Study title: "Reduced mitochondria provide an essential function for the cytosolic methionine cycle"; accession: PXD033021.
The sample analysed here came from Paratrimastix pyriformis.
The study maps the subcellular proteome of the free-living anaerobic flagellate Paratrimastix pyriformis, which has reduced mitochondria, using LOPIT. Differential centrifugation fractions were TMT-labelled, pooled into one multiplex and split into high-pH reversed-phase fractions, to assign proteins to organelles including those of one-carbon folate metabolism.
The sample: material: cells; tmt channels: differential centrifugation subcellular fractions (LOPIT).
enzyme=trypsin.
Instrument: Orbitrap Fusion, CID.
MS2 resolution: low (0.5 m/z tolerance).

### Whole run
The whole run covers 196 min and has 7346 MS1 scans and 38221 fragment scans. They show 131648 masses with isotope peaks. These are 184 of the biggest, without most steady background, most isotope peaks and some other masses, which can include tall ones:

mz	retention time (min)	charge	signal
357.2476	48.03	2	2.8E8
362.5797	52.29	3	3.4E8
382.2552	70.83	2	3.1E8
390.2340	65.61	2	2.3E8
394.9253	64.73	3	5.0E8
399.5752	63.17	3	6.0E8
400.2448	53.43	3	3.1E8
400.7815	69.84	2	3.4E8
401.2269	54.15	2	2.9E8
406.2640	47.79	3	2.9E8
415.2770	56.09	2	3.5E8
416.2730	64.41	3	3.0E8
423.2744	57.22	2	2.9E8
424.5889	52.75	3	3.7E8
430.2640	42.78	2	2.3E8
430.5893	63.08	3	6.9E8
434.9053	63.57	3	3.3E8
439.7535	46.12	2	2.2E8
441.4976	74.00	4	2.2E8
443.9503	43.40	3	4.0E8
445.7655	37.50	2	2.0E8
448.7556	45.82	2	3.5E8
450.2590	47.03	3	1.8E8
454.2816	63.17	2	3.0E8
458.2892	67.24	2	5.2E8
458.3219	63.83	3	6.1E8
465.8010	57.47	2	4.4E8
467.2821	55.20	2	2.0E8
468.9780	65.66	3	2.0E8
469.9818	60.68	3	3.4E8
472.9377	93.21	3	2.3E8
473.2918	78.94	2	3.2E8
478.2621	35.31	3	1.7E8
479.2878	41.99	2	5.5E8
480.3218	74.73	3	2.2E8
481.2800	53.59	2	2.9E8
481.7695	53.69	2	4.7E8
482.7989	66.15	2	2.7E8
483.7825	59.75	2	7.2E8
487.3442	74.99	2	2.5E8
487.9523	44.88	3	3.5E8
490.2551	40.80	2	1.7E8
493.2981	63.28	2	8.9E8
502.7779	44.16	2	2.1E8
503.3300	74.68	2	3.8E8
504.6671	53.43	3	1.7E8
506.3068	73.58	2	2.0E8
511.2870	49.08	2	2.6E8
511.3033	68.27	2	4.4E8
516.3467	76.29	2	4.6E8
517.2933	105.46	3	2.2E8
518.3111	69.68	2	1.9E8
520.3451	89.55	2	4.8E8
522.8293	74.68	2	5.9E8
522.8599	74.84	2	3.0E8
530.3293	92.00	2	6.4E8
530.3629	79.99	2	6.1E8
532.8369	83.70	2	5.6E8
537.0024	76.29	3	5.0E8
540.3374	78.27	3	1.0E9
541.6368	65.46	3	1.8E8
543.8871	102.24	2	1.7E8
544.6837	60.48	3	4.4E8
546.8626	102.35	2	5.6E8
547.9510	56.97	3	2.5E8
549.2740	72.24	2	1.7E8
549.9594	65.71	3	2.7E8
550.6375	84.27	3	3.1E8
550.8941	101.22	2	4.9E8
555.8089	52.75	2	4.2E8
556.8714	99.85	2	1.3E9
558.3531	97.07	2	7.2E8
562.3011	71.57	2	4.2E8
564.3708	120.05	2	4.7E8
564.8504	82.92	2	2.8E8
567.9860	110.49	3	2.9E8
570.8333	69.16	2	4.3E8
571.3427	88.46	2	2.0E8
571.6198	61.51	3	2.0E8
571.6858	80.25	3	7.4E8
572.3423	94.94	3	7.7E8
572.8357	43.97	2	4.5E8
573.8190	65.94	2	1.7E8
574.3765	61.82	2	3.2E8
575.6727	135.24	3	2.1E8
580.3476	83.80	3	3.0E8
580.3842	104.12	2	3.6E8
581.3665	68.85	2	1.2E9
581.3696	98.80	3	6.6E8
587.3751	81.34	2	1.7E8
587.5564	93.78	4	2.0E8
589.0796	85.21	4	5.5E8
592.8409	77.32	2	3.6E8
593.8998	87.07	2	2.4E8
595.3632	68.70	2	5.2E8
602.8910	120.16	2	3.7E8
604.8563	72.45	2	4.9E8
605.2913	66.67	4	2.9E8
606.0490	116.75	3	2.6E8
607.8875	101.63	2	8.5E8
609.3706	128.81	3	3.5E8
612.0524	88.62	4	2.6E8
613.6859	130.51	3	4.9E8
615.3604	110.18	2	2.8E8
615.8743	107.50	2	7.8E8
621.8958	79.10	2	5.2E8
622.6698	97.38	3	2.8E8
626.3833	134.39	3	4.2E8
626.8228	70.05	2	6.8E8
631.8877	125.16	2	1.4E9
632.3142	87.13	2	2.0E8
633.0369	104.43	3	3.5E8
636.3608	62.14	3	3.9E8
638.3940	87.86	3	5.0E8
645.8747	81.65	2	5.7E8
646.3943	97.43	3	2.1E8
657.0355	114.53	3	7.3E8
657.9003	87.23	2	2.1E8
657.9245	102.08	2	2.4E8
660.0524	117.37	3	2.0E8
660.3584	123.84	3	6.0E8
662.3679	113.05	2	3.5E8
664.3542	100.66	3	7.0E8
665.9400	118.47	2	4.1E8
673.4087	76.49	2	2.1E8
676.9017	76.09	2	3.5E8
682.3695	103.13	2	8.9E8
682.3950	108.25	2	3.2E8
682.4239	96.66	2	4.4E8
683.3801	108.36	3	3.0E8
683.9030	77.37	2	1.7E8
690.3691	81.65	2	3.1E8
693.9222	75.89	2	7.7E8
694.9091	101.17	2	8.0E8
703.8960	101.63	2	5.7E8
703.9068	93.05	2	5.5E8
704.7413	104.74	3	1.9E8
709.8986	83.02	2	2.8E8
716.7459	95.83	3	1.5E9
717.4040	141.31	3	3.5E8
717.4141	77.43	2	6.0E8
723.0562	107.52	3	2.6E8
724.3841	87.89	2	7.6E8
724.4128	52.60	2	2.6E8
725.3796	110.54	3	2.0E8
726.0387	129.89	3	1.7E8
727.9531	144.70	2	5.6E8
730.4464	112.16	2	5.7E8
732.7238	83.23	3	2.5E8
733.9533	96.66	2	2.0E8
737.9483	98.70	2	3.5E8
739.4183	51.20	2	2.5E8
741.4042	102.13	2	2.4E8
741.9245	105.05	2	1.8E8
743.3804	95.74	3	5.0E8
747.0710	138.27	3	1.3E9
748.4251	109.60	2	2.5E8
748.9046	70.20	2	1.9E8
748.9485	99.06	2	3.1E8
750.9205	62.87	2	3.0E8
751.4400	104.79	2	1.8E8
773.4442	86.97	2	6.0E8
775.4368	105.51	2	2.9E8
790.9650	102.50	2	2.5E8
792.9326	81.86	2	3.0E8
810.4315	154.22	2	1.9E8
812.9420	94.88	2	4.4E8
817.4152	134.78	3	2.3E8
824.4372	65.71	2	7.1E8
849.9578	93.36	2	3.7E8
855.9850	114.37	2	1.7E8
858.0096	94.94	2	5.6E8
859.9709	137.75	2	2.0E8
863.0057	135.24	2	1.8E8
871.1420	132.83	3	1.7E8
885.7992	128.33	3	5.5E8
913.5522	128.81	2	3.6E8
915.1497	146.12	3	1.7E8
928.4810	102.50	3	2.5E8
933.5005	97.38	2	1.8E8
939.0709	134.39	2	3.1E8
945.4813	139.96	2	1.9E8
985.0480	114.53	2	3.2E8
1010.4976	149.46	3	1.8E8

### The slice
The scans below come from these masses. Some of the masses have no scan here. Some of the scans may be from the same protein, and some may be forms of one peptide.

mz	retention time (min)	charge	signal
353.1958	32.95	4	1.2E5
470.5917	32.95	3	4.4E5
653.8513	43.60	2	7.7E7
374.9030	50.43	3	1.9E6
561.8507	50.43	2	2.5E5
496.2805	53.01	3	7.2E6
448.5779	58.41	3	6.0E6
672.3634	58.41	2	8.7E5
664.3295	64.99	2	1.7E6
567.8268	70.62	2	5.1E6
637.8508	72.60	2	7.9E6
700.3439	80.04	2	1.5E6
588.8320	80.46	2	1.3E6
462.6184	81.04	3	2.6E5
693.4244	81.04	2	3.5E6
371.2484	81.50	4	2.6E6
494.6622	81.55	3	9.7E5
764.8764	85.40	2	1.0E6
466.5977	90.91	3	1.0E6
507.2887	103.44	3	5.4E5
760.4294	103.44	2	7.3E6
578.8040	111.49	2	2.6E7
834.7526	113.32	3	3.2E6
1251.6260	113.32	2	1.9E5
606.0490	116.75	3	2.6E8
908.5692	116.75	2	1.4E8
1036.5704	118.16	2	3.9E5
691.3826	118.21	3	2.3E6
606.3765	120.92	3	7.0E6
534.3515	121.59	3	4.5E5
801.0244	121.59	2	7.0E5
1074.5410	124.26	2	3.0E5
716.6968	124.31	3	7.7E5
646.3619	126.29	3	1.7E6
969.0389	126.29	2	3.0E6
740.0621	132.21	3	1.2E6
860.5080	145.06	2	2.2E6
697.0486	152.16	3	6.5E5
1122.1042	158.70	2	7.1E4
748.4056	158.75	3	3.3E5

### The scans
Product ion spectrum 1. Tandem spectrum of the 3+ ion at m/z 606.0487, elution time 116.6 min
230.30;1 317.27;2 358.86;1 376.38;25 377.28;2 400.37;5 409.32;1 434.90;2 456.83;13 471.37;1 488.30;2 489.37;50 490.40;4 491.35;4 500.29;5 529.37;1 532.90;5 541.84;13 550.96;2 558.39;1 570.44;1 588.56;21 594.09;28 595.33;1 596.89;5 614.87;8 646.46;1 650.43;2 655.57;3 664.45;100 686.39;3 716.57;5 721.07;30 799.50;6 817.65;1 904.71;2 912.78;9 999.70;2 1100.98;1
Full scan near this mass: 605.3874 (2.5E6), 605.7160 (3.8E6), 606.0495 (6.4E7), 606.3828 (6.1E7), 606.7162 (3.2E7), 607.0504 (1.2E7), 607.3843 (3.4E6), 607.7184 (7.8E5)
Candidates, best first:
#1 (+229.16)-QSIQILSTQVLK(+229.16): 99%
From: 60S ribosomal protein L18a (PAPYR_6973, A0ABQ8UL49)
Identified fragments:
664.45 → b10²⁺
489.37 → y2
721.07 → b11²⁺
376.38 → y1
588.56 → y3
541.84 → b8-H2O²⁺
456.83 → b6²⁺
912.78 → b6
614.87 → b9²⁺
799.50 → b5
716.57 → y4
490.40 → y2+i
686.39 → b4
655.57 → b10-H2O²⁺
999.70 → b7
377.28 → y1+i
904.71 → y6

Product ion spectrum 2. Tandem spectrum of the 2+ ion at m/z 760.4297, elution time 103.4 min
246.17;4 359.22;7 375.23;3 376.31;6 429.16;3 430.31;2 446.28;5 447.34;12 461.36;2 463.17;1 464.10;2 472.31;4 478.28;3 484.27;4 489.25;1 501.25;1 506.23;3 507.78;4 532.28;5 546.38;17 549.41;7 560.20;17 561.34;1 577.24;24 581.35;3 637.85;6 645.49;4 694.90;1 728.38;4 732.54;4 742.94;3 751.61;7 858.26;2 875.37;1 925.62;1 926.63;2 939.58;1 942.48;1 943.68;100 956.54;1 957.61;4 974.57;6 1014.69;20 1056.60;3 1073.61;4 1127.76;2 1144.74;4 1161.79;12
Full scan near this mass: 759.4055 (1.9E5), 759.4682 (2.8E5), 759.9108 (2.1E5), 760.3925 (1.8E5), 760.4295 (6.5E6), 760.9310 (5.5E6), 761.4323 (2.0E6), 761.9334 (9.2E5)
Candidates, best first:
#1 MNIFAPNSVVAK(+229.16): 99%
From: 60S ribosomal protein L18a (PAPYR_6973, A0ABQ8UL49)
Identified fragments:
943.68 → y7
577.24 → b5
1014.69 → y8
560.20 → b5-NH3
546.38 → y3
1161.79 → y9
447.34 → y2
549.41 → a5
359.22 → b3
751.61 → p-H2O²⁺
974.57 → b9
376.31 → y1
637.85 → y10²⁺
507.78 → y8²⁺
1073.61 → b10
472.31 → y7²⁺
645.49 → y4
957.61 → b9-NH3
246.17 → b2
732.54 → y5
506.23 → b4
581.35 → y9²⁺
1056.60 → b10-NH3
478.28 → a4
926.63 → y7-NH3
561.34 → b5-NH3+i
489.25 → b4-NH3
925.62 → y7-H2O
956.54 → b9-H2O

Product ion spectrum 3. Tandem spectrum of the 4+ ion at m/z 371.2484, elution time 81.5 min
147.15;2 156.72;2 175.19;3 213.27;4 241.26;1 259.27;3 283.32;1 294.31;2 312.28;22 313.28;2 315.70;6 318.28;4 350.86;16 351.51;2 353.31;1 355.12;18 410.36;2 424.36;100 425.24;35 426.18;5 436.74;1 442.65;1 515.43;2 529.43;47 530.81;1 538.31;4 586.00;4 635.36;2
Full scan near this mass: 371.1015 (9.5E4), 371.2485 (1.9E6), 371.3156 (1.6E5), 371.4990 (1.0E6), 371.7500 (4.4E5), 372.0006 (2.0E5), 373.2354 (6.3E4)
Candidates, best first:
#1 (+229.16)-IK(+229.16)FPLIHR: 99%
From: 60S ribosomal protein L18a (PAPYR_6973, A0ABQ8UL49)
Identified fragments:
424.36 → b3²⁺
529.43 → b5²⁺
425.24 → y3
312.28 → y2
350.86 → b2²⁺
426.18 → y3+i
586.00 → b6²⁺
318.28 → y5²⁺
538.31 → y4
213.27 → y3²⁺
175.19 → y1
635.36 → y5

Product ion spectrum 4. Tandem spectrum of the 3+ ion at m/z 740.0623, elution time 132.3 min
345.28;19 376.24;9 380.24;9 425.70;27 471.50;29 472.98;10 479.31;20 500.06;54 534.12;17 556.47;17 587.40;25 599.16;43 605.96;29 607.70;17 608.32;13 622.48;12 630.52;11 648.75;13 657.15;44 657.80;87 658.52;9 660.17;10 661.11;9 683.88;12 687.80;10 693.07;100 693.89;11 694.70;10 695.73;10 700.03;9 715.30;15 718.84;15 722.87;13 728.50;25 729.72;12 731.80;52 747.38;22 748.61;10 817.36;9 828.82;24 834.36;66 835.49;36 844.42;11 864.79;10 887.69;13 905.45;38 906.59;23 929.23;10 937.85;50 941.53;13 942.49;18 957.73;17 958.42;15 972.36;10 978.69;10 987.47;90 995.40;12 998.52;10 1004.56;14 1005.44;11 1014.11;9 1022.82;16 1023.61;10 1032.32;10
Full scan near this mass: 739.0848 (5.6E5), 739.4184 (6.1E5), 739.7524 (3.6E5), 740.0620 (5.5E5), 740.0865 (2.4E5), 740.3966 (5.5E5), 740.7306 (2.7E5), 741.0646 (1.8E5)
Candidates, best first:
#1 (+229.16)-N(+0.98)GVITLLGSEVASC(+57.02)NQVAR: 90%
From: Nicotinic receptor-associated protein 1 (PAPYR_5258, A0ABQ8UIB4)
Identified fragments:
693.07 → b12²⁺
987.47 → b17²⁺ or y9-NH3
657.80 → b11²⁺
834.36 → y7
937.85 → y18²⁺ or b16²⁺
599.16 → b10-H2O²⁺
905.45 → y8
835.49 → y7+i
587.40 → y5
906.59 → y8+i
747.38 → y6
345.28 → y3 or b1
1022.82 → b18²⁺
1004.56 → y9
941.53 → b7
1005.44 → y9+i
817.36 → y7-NH3

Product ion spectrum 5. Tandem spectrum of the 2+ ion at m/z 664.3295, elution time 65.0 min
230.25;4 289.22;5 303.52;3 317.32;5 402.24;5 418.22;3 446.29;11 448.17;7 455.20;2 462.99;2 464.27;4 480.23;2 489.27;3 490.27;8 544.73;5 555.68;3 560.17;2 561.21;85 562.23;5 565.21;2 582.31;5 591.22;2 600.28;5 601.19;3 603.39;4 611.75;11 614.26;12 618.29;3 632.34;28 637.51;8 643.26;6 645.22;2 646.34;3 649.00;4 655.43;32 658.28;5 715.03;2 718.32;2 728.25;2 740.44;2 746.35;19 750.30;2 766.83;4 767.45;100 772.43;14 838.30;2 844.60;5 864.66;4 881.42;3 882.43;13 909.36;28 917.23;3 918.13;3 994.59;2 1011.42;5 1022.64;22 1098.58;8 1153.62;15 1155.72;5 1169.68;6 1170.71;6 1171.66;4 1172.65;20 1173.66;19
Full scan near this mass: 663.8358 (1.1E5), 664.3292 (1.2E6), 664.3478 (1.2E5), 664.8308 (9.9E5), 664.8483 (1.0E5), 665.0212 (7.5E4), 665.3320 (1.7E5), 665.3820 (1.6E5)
Candidates, best first:
#1 (+229.16)-SEDGQYLMR: 99%
From: Ribosomal RNA small subunit methyltransferase NEP1 (PAPYR_2364, A0ABQ8UUT8)
Identified fragments:
767.45 → y6
561.21 → b3
655.43 → p-H2O²⁺
909.36 → b6
1022.64 → b7
746.35 → b5
1153.62 → b8
882.43 → y7
446.29 → b2
1011.42 → y8
582.31 → y4
562.23 → b3+i
402.24 → y3-NH3
600.28 → b4-H2O
317.32 → b1
618.29 → b4
418.22 → a2
728.25 → b5-H2O
565.21 → y4-NH3
750.30 → y6-NH3

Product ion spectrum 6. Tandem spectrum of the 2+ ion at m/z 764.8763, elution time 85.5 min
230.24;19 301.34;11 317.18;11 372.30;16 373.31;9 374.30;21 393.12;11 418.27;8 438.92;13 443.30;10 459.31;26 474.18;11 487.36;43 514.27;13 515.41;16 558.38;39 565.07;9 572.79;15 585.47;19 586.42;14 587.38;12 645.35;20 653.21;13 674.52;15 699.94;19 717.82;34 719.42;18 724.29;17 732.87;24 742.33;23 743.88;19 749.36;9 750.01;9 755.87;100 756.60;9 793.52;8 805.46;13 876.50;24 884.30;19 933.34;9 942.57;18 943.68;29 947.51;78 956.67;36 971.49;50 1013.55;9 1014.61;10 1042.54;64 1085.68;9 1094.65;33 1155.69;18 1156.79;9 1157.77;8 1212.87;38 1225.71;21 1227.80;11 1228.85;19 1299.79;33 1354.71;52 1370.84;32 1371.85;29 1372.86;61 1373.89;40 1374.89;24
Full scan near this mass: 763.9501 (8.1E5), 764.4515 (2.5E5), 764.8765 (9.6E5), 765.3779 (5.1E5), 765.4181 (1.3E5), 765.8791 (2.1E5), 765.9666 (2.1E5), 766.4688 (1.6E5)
Candidates, best first:
#1 (+229.16)-SGIASC(+57.02)AAFMER: 99%
From: Adaptor protein complex 4 (AP-4) (PAPYR_6594, A0ABQ8UIN5)
Identified fragments:
755.87 → p-H2O²⁺
947.51 → b8
1042.54 → y9
1354.71 → b11
971.49 → y8
487.36 → b3
558.38 → b4
1094.65 → b9
459.31 → a3
876.50 → b7
374.30 → b2
1225.71 → b10
645.35 → b5
884.30 → y7
1155.69 → y10
724.29 → y6
805.46 → b6
317.18 → b1
1156.79 → y10+i
418.27 → y3-NH3

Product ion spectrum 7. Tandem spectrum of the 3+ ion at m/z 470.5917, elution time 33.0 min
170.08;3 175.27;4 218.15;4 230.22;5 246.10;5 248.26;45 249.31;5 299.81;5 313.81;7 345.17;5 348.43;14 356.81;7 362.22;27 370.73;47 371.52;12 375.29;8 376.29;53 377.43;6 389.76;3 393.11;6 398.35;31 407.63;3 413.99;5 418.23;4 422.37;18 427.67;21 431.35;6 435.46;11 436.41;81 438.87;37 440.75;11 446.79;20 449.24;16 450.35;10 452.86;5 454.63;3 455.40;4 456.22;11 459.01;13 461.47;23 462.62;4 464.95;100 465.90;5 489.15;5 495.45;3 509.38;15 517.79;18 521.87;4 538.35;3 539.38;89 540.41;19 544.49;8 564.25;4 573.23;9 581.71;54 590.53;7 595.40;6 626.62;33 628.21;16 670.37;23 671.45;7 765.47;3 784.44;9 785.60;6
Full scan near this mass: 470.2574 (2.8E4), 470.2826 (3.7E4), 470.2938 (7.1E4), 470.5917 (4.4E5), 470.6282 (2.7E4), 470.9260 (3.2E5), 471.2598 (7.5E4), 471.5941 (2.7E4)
Candidates, best first:
#1 (+229.16)-TGTHNMYK(+229.16): 99%
From: 60S ribosomal protein L18a (PAPYR_6973, A0ABQ8UL49)
Identified fragments:
464.95 → p-H2O³⁺
539.38 → y2
436.41 → b6²⁺
376.29 → y1
370.73 → b5²⁺
461.47 → y5²⁺
670.37 → y3
517.79 → b7²⁺
784.44 → y4
313.81 → b4²⁺
671.45 → y3+i
377.43 → y1+i

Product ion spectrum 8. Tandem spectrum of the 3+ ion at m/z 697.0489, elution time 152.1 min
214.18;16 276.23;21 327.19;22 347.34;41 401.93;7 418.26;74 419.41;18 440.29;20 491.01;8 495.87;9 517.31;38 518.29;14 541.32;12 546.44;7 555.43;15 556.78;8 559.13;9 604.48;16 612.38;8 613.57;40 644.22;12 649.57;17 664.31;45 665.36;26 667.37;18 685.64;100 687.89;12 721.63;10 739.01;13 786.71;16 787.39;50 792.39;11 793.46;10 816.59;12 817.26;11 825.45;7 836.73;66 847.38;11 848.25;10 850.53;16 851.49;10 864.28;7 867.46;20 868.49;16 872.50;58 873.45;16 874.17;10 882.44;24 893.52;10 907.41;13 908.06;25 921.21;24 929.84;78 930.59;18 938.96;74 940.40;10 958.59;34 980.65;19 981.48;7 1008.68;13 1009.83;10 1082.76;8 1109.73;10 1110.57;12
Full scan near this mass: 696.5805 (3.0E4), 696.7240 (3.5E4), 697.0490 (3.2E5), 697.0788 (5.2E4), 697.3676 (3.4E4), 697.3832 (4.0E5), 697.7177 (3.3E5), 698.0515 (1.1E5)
Candidates, best first: unknown

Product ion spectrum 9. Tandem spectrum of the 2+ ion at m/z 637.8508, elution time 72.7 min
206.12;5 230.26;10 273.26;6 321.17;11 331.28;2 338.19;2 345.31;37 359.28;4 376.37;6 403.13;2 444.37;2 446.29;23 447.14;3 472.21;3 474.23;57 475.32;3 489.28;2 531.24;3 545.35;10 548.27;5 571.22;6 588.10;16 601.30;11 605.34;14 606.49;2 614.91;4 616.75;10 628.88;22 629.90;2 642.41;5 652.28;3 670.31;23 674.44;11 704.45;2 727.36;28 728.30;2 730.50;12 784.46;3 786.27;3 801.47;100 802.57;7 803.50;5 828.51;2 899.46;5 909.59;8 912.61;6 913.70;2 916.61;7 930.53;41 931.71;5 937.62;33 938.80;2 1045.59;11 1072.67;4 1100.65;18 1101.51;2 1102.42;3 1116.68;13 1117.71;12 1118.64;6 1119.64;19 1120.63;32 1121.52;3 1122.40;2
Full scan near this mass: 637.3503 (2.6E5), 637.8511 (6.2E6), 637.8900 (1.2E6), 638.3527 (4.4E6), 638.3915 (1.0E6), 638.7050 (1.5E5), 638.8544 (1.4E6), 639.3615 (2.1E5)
Candidates, best first:
#1 (+229.16)-DQ(+0.98)PVGPIYR: 99%
From: 60S ribosomal protein L18a (PAPYR_6973, A0ABQ8UL49)
Identified fragments:
801.47 → y7
474.23 → b2
930.53 → y8
345.31 → b1
937.62 → b7
727.36 → b5
670.31 → b4
446.29 → a2
628.88 → p-H2O²⁺
1100.65 → b8
605.34 → y5
321.17 → y2-NH3
802.57 → y7+i
571.22 → b3
931.71 → y8+i
548.27 → y4
642.41 → a4
1072.67 → a8
531.24 → y4-NH3
475.32 → b2+i
652.28 → b4-H2O
784.46 → y7-NH3
606.49 → y5+i
704.45 → y6
728.30 → b5+i
338.19 → y2
1101.51 → b8+i
938.80 → b7+i

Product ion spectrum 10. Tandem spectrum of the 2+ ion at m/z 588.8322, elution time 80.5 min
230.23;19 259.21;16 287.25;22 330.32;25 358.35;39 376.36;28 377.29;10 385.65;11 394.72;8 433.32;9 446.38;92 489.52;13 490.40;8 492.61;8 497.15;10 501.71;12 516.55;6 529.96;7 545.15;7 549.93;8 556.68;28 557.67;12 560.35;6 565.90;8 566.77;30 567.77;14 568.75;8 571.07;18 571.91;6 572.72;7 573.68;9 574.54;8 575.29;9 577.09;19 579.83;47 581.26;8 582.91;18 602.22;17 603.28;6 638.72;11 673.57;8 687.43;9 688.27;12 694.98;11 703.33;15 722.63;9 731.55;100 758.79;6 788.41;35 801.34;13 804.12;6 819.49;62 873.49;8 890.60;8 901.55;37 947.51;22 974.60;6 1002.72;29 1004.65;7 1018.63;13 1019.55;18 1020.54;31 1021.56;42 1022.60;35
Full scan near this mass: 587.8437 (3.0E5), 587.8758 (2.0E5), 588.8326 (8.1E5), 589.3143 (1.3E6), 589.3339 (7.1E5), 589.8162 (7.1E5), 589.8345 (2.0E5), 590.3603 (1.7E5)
Candidates, best first:
#1 (+229.16)-GAPFEGLTR: 99%
From: F-box domain-containing protein (PAPYR_6112, A0ABQ8UFX7)
Identified fragments:
731.55 → b5
446.38 → y4
819.49 → y7
579.83 → p-H2O²⁺
358.35 → b2
901.55 → b7
788.41 → b6
1002.72 → b8
330.32 → a2
287.25 → b1
602.22 → b4
259.21 → a1 or y2-NH3
575.29 → y5
722.63 → y6
873.49 → y8-NH3 or a7
890.60 → y8
974.60 → a8
603.28 → b4+i

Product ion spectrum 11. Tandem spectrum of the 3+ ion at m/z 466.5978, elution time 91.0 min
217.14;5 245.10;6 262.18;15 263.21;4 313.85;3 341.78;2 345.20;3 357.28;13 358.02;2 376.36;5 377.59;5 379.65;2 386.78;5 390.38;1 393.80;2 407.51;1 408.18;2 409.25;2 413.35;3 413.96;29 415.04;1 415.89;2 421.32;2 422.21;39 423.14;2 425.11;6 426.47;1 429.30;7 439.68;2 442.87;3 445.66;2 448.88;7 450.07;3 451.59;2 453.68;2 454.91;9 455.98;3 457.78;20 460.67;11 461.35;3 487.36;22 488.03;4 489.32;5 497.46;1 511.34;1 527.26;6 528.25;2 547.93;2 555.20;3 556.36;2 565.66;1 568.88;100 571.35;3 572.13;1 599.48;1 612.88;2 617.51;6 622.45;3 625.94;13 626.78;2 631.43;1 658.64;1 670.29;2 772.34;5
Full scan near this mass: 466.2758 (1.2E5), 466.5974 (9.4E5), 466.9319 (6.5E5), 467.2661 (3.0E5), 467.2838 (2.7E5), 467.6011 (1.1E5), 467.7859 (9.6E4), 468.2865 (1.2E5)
Candidates, best first:
#1 FNYFLSHLK(+229.16): 99%
From: 60S ribosomal protein L18a (PAPYR_6973, A0ABQ8UL49)
Identified fragments:
568.88 → y7²⁺
413.96 → y5²⁺
487.36 → y6²⁺
262.18 → b2
357.28 → y4²⁺
625.94 → y8²⁺
460.67 → p-H2O³⁺
454.91 → b7²⁺
425.11 → b3
489.32 → y2
376.36 → y1
772.34 → b6
386.78 → b6²⁺

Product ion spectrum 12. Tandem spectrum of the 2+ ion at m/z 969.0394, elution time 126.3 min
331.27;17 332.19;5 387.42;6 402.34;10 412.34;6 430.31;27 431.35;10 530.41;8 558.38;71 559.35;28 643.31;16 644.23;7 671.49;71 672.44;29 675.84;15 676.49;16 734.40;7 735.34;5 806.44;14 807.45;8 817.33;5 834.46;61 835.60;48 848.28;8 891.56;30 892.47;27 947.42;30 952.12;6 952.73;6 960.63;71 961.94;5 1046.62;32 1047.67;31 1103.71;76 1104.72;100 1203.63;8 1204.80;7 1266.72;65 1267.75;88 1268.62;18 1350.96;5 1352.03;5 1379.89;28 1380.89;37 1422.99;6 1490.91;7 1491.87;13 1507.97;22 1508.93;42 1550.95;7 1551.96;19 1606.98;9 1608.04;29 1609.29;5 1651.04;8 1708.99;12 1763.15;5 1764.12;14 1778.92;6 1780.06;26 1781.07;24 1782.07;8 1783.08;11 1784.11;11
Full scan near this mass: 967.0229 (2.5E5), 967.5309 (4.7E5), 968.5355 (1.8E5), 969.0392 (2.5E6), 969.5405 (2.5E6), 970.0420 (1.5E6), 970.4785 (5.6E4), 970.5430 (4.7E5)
Candidates, best first:
#1 (+229.16)-TVQLYGPTNFAEVIR: 99%
From: Nicotinic receptor-associated protein 1 (PAPYR_5258, A0ABQ8UIB4)
Identified fragments:
1103.71 → y10
671.49 → b4
558.38 → b3
1266.72 → y11
834.46 → b5
1046.62 → y9
891.56 → b6
672.44 → b4+i
1379.89 → y12
559.35 → b3+i
430.31 → b2
1507.97 → y13
331.27 → b1
402.34 → a2
431.35 → b2+i
1606.98 → y14
1203.63 → b9
530.41 → a3
1490.91 → y13-NH3
1204.80 → b9+i
734.40 → y6
1550.95 → b12
387.42 → y3
412.34 → b2-H2O
1352.03 → b10+i
1350.96 → b10
1763.15 → b14

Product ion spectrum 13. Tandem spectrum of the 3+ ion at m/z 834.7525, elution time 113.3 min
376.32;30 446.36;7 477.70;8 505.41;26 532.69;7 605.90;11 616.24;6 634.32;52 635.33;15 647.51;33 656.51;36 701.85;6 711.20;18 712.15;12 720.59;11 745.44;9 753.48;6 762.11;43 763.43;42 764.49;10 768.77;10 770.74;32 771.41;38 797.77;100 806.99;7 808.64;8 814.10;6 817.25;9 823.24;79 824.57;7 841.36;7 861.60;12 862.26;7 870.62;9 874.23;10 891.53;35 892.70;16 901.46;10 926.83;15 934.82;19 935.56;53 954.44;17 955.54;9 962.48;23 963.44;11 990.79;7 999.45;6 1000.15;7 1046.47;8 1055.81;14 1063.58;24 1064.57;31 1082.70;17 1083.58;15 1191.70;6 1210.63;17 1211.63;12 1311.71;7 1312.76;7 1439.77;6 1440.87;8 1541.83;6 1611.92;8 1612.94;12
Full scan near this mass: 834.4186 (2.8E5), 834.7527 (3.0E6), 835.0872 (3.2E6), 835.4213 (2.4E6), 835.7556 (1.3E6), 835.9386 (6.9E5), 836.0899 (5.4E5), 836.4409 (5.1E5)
Candidates, best first:
#1 (+229.16)-SFFDDLQQTQTAQEEEK(+229.16): 99%
From: Flagellar associated protein (PAPYR_10843, A0ABQ8U541)
Identified fragments:
797.77 → b12-H2O²⁺
634.32 → y3
762.11 → b11-H2O²⁺
763.43 → y4
656.51 → b9²⁺
891.53 → y5
770.74 → b11²⁺
376.32 → y1
505.41 → y2
1063.58 → y7
962.48 → y6
934.82 → b14²⁺
954.44 → b6
1082.70 → b7
1210.63 → b8
892.70 → y5+i
635.33 → y3+i
861.60 → b13-H2O²⁺
1211.63 → b8+i
963.44 → y6+i
605.90 → b8²⁺
720.59 → b10²⁺
764.49 → y4+i
745.44 → y4-H2O
955.54 → b6+i
870.62 → b13²⁺
1611.92 → b12
1046.47 → y7-NH3
841.36 → b5
1311.71 → b9
1312.76 → b9+i
701.85 → y10-H2O²⁺
1191.70 → y8
1439.77 → b10
999.45 → b15²⁺

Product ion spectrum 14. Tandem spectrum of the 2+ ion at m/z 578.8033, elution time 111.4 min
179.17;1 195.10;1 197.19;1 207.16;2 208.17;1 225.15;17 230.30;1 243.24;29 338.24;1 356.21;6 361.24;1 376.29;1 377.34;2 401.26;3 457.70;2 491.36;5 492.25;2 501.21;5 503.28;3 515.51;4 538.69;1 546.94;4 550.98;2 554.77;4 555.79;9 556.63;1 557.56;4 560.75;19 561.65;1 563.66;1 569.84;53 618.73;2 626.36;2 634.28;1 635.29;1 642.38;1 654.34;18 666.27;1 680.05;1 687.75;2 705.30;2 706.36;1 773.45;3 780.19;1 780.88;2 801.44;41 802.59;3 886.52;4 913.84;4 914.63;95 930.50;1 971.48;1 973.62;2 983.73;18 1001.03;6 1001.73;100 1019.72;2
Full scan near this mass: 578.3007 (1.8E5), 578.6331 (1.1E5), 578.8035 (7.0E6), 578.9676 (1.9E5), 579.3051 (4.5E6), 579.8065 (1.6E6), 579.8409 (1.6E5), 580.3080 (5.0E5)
Candidates, best first:
#1 (+229.16)-FNYFLSH: 99%
From: 60S ribosomal protein L18a (PAPYR_6973, A0ABQ8UL49)
Identified fragments:
1001.73 → b6
914.63 → b5
569.84 → p-H2O²⁺
801.44 → b4
243.24 → y2
654.34 → b3
983.73 → b6-H2O
225.15 → y2-H2O
356.21 → y3
491.36 → b2
886.52 → a5
773.45 → a4
503.28 → y4
802.59 → b4+i
973.62 → a6
377.34 → b1

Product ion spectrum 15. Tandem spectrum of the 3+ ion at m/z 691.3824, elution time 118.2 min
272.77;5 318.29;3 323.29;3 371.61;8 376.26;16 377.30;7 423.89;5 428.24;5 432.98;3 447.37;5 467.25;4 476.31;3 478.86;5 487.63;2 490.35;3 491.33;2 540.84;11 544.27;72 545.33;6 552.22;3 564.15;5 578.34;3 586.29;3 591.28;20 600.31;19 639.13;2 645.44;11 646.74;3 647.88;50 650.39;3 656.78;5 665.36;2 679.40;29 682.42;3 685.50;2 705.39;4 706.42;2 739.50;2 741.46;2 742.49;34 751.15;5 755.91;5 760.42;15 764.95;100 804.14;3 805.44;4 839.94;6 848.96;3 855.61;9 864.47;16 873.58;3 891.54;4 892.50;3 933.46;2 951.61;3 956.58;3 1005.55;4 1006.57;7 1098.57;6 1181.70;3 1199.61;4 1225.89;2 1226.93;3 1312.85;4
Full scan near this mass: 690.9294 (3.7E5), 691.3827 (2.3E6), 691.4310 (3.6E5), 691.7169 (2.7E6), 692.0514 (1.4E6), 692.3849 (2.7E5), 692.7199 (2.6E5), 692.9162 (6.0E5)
Candidates, best first:
#1 (+229.16)-EYQTISFTLDTPAK(+229.16): 99%
From: Flagellar associated protein (PAPYR_10843, A0ABQ8U541)
Identified fragments:
764.95 → b11²⁺
544.27 → y3
647.88 → b9-H2O²⁺
742.49 → y5-H2O
591.28 → b8-H2O²⁺
600.31 → b8²⁺
376.26 → y1
864.47 → b5
760.42 → y5
645.44 → y4
540.84 → b7-H2O²⁺
855.61 → y6-H2O
545.33 → y3+i
839.94 → b13-H2O²⁺
1098.57 → b7
755.91 → b11-H2O²⁺
447.37 → y2
1199.61 → b8
705.39 → b10-H2O²⁺
873.58 → y6
951.61 → b6
956.58 → y7-H2O
650.39 → b3
933.46 → b6-H2O

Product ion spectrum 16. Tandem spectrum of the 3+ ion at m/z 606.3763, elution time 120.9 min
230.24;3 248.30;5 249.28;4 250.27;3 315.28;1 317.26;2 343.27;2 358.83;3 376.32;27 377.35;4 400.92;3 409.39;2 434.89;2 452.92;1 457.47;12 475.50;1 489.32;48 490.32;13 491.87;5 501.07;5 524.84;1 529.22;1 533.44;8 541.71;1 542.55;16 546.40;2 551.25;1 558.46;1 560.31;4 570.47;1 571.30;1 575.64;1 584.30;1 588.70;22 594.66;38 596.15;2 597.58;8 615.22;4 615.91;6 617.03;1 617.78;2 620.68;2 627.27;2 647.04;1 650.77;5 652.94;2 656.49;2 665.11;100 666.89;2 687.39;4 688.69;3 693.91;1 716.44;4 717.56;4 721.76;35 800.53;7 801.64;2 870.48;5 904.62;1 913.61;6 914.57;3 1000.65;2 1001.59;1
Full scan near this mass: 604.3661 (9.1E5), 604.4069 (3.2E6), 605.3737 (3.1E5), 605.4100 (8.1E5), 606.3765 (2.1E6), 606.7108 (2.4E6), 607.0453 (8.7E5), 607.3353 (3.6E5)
Relative to scan 1, this peptide measures about 0.98 Da heavier. The peaks in common include scan 1's y1, y2, y4 and y6.
Candidates, best first:
#1 (+229.16)-QSIQ(+0.98)ILSTQVLK(+229.16): 90%
#2 (+229.16)-Q(+0.98)SIQILSTQVLK(+229.16): 10%
The doubt is over which residue is modified.
From: 60S ribosomal protein L18a (PAPYR_6973, A0ABQ8UL49)
Identified fragments for the leading candidate:
665.11 → b10²⁺
489.32 → y2
721.76 → b11²⁺
376.32 → y1
542.55 → b8-H2O²⁺
490.32 → y2+i
457.47 → b6²⁺
913.61 → b6
491.87 → b7-H2O²⁺
687.39 → b4
377.35 → y1+i
716.44 → y4
914.57 → b6+i
358.83 → y4²⁺
1000.65 → b7
1001.59 → b7+i
904.62 → y6

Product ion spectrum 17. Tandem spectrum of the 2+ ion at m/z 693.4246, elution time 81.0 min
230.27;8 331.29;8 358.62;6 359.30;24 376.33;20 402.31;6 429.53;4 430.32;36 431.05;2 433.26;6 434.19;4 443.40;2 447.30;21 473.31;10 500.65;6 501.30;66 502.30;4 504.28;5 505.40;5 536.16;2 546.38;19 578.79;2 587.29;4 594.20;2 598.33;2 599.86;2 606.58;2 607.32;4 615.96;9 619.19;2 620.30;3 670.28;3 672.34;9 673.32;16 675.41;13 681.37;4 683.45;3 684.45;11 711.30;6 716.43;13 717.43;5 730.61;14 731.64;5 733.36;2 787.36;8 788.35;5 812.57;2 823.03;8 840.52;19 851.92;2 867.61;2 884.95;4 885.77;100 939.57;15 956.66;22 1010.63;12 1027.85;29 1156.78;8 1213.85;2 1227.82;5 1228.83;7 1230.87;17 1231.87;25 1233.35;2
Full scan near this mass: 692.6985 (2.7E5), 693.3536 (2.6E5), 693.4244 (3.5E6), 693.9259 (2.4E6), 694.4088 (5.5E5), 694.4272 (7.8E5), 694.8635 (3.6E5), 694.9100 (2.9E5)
Candidates, best first:
#1 (+229.16)-EAAPLEVAK(+229.16): 99%
From: Ribosomal RNA small subunit methyltransferase NEP1 (PAPYR_2364, A0ABQ8UUT8)
Identified fragments:
885.77 → y6
501.30 → b3
430.32 → b2
1027.85 → y8
359.30 → b1
956.66 → y7
447.30 → y2
376.33 → y1
546.38 → y3
840.52 → b6
939.57 → b7
675.41 → y4
1010.63 → b8
684.45 → p-H2O²⁺
473.31 → a3
331.29 → a1
402.31 → a2
502.30 → b3+i
683.45 → a5
598.33 → b4
867.61 → y6-H2O

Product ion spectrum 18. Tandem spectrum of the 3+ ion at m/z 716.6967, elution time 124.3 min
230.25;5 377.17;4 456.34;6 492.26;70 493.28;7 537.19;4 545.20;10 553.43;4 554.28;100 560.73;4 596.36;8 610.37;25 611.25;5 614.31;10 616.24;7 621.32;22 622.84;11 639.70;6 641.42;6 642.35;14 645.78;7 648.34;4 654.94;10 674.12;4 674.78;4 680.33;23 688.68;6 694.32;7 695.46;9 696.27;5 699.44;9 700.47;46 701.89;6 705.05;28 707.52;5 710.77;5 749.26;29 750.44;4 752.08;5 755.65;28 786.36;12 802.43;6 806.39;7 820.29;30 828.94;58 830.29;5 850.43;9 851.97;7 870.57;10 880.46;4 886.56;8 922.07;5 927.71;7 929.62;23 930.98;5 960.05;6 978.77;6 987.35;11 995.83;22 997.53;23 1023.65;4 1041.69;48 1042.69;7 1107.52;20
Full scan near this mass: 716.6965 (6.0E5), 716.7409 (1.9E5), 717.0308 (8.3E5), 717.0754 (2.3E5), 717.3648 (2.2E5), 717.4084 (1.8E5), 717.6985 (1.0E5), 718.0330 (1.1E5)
Candidates, best first:
#1 (+229.16)-ILWLDGNPC(+57.02)TQEPGYR: 99%
From: Leucine rich repeat family protein (PAPYR_1796, A0ABQ8UTL3)
Identified fragments:
554.28 → y9²⁺
492.26 → y4
828.94 → b12²⁺
1041.69 → b7
700.47 → b10²⁺
749.26 → y6
755.65 → b4 or b11-H2O²⁺
621.32 → y5
1107.52 → y9
642.35 → b3
987.35 → b15²⁺
870.57 → b5
850.43 → y7
493.28 → y4+i
1042.69 → b7+i
927.71 → b6
456.34 → b2
1023.65 → b7-H2O
750.44 → y6+i
377.17 → y3-H2O

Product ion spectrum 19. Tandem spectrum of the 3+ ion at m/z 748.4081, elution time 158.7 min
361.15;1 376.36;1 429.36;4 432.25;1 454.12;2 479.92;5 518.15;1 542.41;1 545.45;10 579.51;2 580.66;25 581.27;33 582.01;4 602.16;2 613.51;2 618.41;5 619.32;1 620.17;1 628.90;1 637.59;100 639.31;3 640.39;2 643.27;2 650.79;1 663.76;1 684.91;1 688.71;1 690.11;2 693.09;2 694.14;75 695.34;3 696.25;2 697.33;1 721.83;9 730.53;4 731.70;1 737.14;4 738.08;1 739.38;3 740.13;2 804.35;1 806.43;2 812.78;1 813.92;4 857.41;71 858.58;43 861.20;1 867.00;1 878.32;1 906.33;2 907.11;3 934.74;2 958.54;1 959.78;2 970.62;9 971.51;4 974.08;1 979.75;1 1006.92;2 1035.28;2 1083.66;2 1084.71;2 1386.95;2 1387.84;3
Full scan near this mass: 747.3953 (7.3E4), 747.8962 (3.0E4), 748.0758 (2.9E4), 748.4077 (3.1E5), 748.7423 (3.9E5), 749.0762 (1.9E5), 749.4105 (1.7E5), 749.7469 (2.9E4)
Candidates, best first:
#1 (+229.16)-QALSTVEMALLPAAWAEGR: 99%
From: F-box domain-containing protein (PAPYR_6112, A0ABQ8UFX7)
Identified fragments:
637.59 → b10²⁺
694.14 → b11²⁺
857.41 → y8
858.58 → y8+i
581.27 → b9²⁺
545.45 → b8²⁺
970.62 → y9
618.41 → y5
479.92 → b7²⁺
730.53 → b5
429.36 → b2
971.51 → y9+i
1035.28 → b18²⁺
1386.95 → b11
731.70 → b5+i
619.32 → y5+i

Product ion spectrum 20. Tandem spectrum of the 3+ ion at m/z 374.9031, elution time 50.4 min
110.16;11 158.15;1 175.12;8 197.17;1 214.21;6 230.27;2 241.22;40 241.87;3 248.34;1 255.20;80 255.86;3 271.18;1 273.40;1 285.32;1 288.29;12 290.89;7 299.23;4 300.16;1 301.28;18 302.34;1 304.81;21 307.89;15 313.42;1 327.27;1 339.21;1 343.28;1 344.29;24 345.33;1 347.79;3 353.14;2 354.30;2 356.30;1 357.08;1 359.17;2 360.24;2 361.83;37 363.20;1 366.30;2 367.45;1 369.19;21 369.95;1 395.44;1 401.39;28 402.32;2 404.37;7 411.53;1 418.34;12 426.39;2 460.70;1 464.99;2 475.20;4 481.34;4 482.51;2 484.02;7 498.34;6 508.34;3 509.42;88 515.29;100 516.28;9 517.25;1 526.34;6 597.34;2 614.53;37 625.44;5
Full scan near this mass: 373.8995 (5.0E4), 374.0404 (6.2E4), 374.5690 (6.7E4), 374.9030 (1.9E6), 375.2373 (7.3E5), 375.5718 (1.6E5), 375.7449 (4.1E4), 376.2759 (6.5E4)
Candidates, best first:
#1 (+229.16)-AAHVNILR: 99%
From: Uncharacterized protein (PAPYR_1910, A0ABQ8URL2)
Identified fragments:
515.29 → y4
509.42 → b3
255.20 → b3²⁺
614.53 → y5
361.83 → b5²⁺
401.39 → y3
344.29 → a2
369.19 → p-H2O³⁺
304.81 → b4²⁺
301.28 → b1
307.89 → y5²⁺
418.34 → b6²⁺
288.29 → y2
110.16 → imm H
516.28 → y4+i
175.12 → y1
498.34 → y4-NH3
481.34 → a3
402.32 → y3+i

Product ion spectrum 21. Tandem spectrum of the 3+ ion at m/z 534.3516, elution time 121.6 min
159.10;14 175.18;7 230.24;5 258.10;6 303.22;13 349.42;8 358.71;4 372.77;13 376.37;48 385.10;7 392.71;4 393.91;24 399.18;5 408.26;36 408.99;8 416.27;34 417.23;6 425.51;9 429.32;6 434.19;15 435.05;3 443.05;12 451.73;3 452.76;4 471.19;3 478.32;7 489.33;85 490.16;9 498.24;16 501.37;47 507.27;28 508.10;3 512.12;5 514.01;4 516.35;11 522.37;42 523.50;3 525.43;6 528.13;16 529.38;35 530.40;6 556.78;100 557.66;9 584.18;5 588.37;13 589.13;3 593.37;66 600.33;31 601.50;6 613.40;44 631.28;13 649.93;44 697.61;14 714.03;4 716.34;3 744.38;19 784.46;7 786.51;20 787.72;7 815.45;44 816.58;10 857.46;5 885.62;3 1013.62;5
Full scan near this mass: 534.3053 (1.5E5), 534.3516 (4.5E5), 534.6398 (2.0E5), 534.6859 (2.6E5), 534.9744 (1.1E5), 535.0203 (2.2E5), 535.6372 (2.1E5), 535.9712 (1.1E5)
Relative to scan 1, this peptide measures about 215.09 Da lighter. Recurring here: scan 1's y1, y2 and y3. Moved by the same mass, divided by the ion's charge: that scan's b4 to 471.19 (b2 here), b6 to 697.61 (b4 here), b6²⁺ to 349.42 (b4²⁺ here), b7 to 784.46 (b5 here), b9²⁺ to 507.27 (b7²⁺ here).
Candidates, best first:
#1 (+229.16)-IQILSTQVLK(+229.16): 99%
From: 60S ribosomal protein L18a (PAPYR_6973, A0ABQ8UL49)
Identified fragments:
556.78 → b8²⁺
489.33 → y2
376.37 → y1
613.40 → b9²⁺
507.27 → b7²⁺
498.24 → b7-H2O²⁺
697.61 → b4
588.37 → y3
490.16 → y2+i
349.42 → b4²⁺
784.46 → b5
1013.62 → b7
452.76 → y6²⁺
885.62 → b6
471.19 → b2

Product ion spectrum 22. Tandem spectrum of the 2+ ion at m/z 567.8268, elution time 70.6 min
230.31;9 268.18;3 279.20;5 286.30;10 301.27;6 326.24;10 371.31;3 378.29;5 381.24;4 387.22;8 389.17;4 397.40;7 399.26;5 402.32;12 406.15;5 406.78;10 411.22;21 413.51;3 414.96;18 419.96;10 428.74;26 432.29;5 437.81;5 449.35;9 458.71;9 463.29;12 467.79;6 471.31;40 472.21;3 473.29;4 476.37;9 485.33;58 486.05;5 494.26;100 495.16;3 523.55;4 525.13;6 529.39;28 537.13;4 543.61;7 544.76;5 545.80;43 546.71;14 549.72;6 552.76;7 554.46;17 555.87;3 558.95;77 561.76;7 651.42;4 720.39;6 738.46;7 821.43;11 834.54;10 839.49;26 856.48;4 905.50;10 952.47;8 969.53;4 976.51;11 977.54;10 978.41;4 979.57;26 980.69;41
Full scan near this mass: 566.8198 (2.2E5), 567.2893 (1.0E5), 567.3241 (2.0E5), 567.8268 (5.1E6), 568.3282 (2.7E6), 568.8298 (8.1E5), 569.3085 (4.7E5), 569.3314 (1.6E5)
Candidates, best first:
#1 (+229.16)-ANRPSTLF: 65%
From: 60S ribosomal protein L18a (PAPYR_6973, A0ABQ8UL49), if the peptide is right
Identified fragments:
558.95 → p-H2O²⁺
485.33 → b7²⁺
839.49 → b6-NH3
428.74 → b6²⁺
554.46 → b3-NH3
834.54 → y7
952.47 → b7-NH3
387.22 → a2
738.46 → b5-NH3
720.39 → y6
301.27 → b1
279.20 → y2
856.48 → b6
969.53 → b7
651.42 → b4-NH3

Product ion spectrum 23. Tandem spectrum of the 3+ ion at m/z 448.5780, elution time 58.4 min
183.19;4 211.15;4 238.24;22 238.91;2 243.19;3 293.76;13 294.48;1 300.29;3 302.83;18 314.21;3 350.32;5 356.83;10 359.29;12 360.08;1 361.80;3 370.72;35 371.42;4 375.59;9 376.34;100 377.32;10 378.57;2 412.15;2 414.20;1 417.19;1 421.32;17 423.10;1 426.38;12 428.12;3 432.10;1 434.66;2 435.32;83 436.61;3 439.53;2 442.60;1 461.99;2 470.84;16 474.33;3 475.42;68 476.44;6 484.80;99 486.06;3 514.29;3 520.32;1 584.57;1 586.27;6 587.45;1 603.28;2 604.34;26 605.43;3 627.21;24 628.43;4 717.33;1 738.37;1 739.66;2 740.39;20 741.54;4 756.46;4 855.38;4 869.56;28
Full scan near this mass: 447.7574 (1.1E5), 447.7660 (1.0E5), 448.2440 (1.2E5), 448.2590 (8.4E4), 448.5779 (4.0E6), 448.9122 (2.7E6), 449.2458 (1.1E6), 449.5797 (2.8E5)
Candidates, best first:
#1 SHC(+57.02)EILEVK(+229.16): 99%
From: 60S ribosomal protein L18a (PAPYR_6973, A0ABQ8UL49)
Identified fragments:
376.34 → y1
484.80 → b8²⁺
435.32 → b7²⁺
475.42 → y2
370.72 → b6²⁺
869.56 → b7
604.34 → y3
627.21 → b5
238.24 → y2²⁺
740.39 → b6
302.83 → y3²⁺
426.38 → b7-H2O²⁺
359.29 → y4²⁺ or y1-NH3
377.32 → y1+i
476.44 → y2+i
350.32 → y4-H2O²⁺
741.54 → b6+i
514.29 → b4
361.80 → b6-H2O²⁺
314.21 → b5²⁺
605.43 → y3+i

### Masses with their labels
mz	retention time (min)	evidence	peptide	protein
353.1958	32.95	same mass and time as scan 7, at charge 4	(+229.16)-TGTHNMYK(+229.16)	60S ribosomal protein L18a (A0ABQ8UL49)
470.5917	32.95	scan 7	(+229.16)-TGTHNMYK(+229.16)	60S ribosomal protein L18a (A0ABQ8UL49)
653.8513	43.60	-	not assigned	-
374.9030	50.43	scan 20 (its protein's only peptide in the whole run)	(+229.16)-AAHVNILR	Uncharacterized protein (A0ABQ8URL2) (rests on one peptide)
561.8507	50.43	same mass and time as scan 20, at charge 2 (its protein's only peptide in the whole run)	(+229.16)-AAHVNILR	Uncharacterized protein (A0ABQ8URL2) (rests on one peptide)
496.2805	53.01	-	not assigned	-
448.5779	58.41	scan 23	SHC(+57.02)EILEVK(+229.16)	60S ribosomal protein L18a (A0ABQ8UL49)
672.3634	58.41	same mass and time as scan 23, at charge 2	SHC(+57.02)EILEVK(+229.16)	60S ribosomal protein L18a (A0ABQ8UL49)
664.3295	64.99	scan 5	(+229.16)-SEDGQYLMR	Ribosomal RNA small subunit methyltransferase NEP1 (A0ABQ8UUT8)
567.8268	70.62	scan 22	(+229.16)-ANRPSTLF (uncertain)	60S ribosomal protein L18a (A0ABQ8UL49), if the peptide is right
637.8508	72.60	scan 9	(+229.16)-DQ(+0.98)PVGPIYR	60S ribosomal protein L18a (A0ABQ8UL49)
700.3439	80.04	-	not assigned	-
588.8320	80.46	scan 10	(+229.16)-GAPFEGLTR	F-box domain-containing protein (A0ABQ8UFX7)
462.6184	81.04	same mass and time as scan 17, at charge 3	(+229.16)-EAAPLEVAK(+229.16)	Ribosomal RNA small subunit methyltransferase NEP1 (A0ABQ8UUT8)
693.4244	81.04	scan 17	(+229.16)-EAAPLEVAK(+229.16)	Ribosomal RNA small subunit methyltransferase NEP1 (A0ABQ8UUT8)
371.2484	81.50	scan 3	(+229.16)-IK(+229.16)FPLIHR	60S ribosomal protein L18a (A0ABQ8UL49)
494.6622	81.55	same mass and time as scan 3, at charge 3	(+229.16)-IK(+229.16)FPLIHR	60S ribosomal protein L18a (A0ABQ8UL49)
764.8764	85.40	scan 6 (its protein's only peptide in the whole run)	(+229.16)-SGIASC(+57.02)AAFMER	Adaptor protein complex 4 (AP-4) (A0ABQ8UIN5) (rests on one peptide)
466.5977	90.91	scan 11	FNYFLSHLK(+229.16)	60S ribosomal protein L18a (A0ABQ8UL49)
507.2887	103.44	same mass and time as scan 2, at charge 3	MNIFAPNSVVAK(+229.16)	60S ribosomal protein L18a (A0ABQ8UL49)
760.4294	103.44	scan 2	MNIFAPNSVVAK(+229.16)	60S ribosomal protein L18a (A0ABQ8UL49)
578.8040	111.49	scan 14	(+229.16)-FNYFLSH	60S ribosomal protein L18a (A0ABQ8UL49)
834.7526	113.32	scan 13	(+229.16)-SFFDDLQQTQTAQEEEK(+229.16)	Flagellar associated protein (A0ABQ8U541)
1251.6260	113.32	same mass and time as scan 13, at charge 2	(+229.16)-SFFDDLQQTQTAQEEEK(+229.16)	Flagellar associated protein (A0ABQ8U541)
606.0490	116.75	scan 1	(+229.16)-QSIQILSTQVLK(+229.16)	60S ribosomal protein L18a (A0ABQ8UL49)
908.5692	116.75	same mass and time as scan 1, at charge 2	(+229.16)-QSIQILSTQVLK(+229.16)	60S ribosomal protein L18a (A0ABQ8UL49)
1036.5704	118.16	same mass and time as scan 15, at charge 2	(+229.16)-EYQTISFTLDTPAK(+229.16)	Flagellar associated protein (A0ABQ8U541)
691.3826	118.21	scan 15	(+229.16)-EYQTISFTLDTPAK(+229.16)	Flagellar associated protein (A0ABQ8U541)
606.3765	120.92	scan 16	(+229.16)-QSIQ(+0.98)ILSTQVLK(+229.16) (site uncertain)	60S ribosomal protein L18a (A0ABQ8UL49)
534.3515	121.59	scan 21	(+229.16)-IQILSTQVLK(+229.16)	60S ribosomal protein L18a (A0ABQ8UL49)
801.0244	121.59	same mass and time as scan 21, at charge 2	(+229.16)-IQILSTQVLK(+229.16)	60S ribosomal protein L18a (A0ABQ8UL49)
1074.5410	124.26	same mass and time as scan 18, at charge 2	(+229.16)-ILWLDGNPC(+57.02)TQEPGYR	Leucine rich repeat family protein (A0ABQ8UTL3)
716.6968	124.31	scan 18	(+229.16)-ILWLDGNPC(+57.02)TQEPGYR	Leucine rich repeat family protein (A0ABQ8UTL3)
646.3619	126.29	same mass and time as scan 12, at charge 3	(+229.16)-TVQLYGPTNFAEVIR	Nicotinic receptor-associated protein 1 (A0ABQ8UIB4)
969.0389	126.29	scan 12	(+229.16)-TVQLYGPTNFAEVIR	Nicotinic receptor-associated protein 1 (A0ABQ8UIB4)
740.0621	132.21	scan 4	(+229.16)-N(+0.98)GVITLLGSEVASC(+57.02)NQVAR	Nicotinic receptor-associated protein 1 (A0ABQ8UIB4)
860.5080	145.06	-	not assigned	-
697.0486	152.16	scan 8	not assigned	-
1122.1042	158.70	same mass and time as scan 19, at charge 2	(+229.16)-QALSTVEMALLPAAWAEGR	F-box domain-containing protein (A0ABQ8UFX7)
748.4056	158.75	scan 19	(+229.16)-QALSTVEMALLPAAWAEGR	F-box domain-containing protein (A0ABQ8UFX7)

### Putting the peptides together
- Scans 1, 2, 3, 7, 9, 11, 14, 16, 21 and 23: 9 peptides of 60S ribosomal protein L18a (PAPYR_6973, A0ABQ8UL49). These scans cover residues 16-36, 39-47, 52-60, 83-90, 117-128 and 145-152 of its 174 residues. Scan 22 may belong here too.
- Scans 4 and 12: 2 peptides of Nicotinic receptor-associated protein 1 (PAPYR_5258, A0ABQ8UIB4). These scans cover residues 112-130 and 383-397 of its 572 residues.
- Scans 5 and 17: 2 peptides of Ribosomal RNA small subunit methyltransferase NEP1 (PAPYR_2364, A0ABQ8UUT8). These scans cover residues 30-38 and 130-138 of its 228 residues.
- Scans 10 and 19: 2 peptides of F-box domain-containing protein (PAPYR_6112, A0ABQ8UFX7). These scans cover residues 188-206 and 262-270 of its 630 residues.
- Scans 13 and 15: 2 peptides of Flagellar associated protein (PAPYR_10843, A0ABQ8U541). These scans cover residues 145-161 and 187-200 of its 238 residues.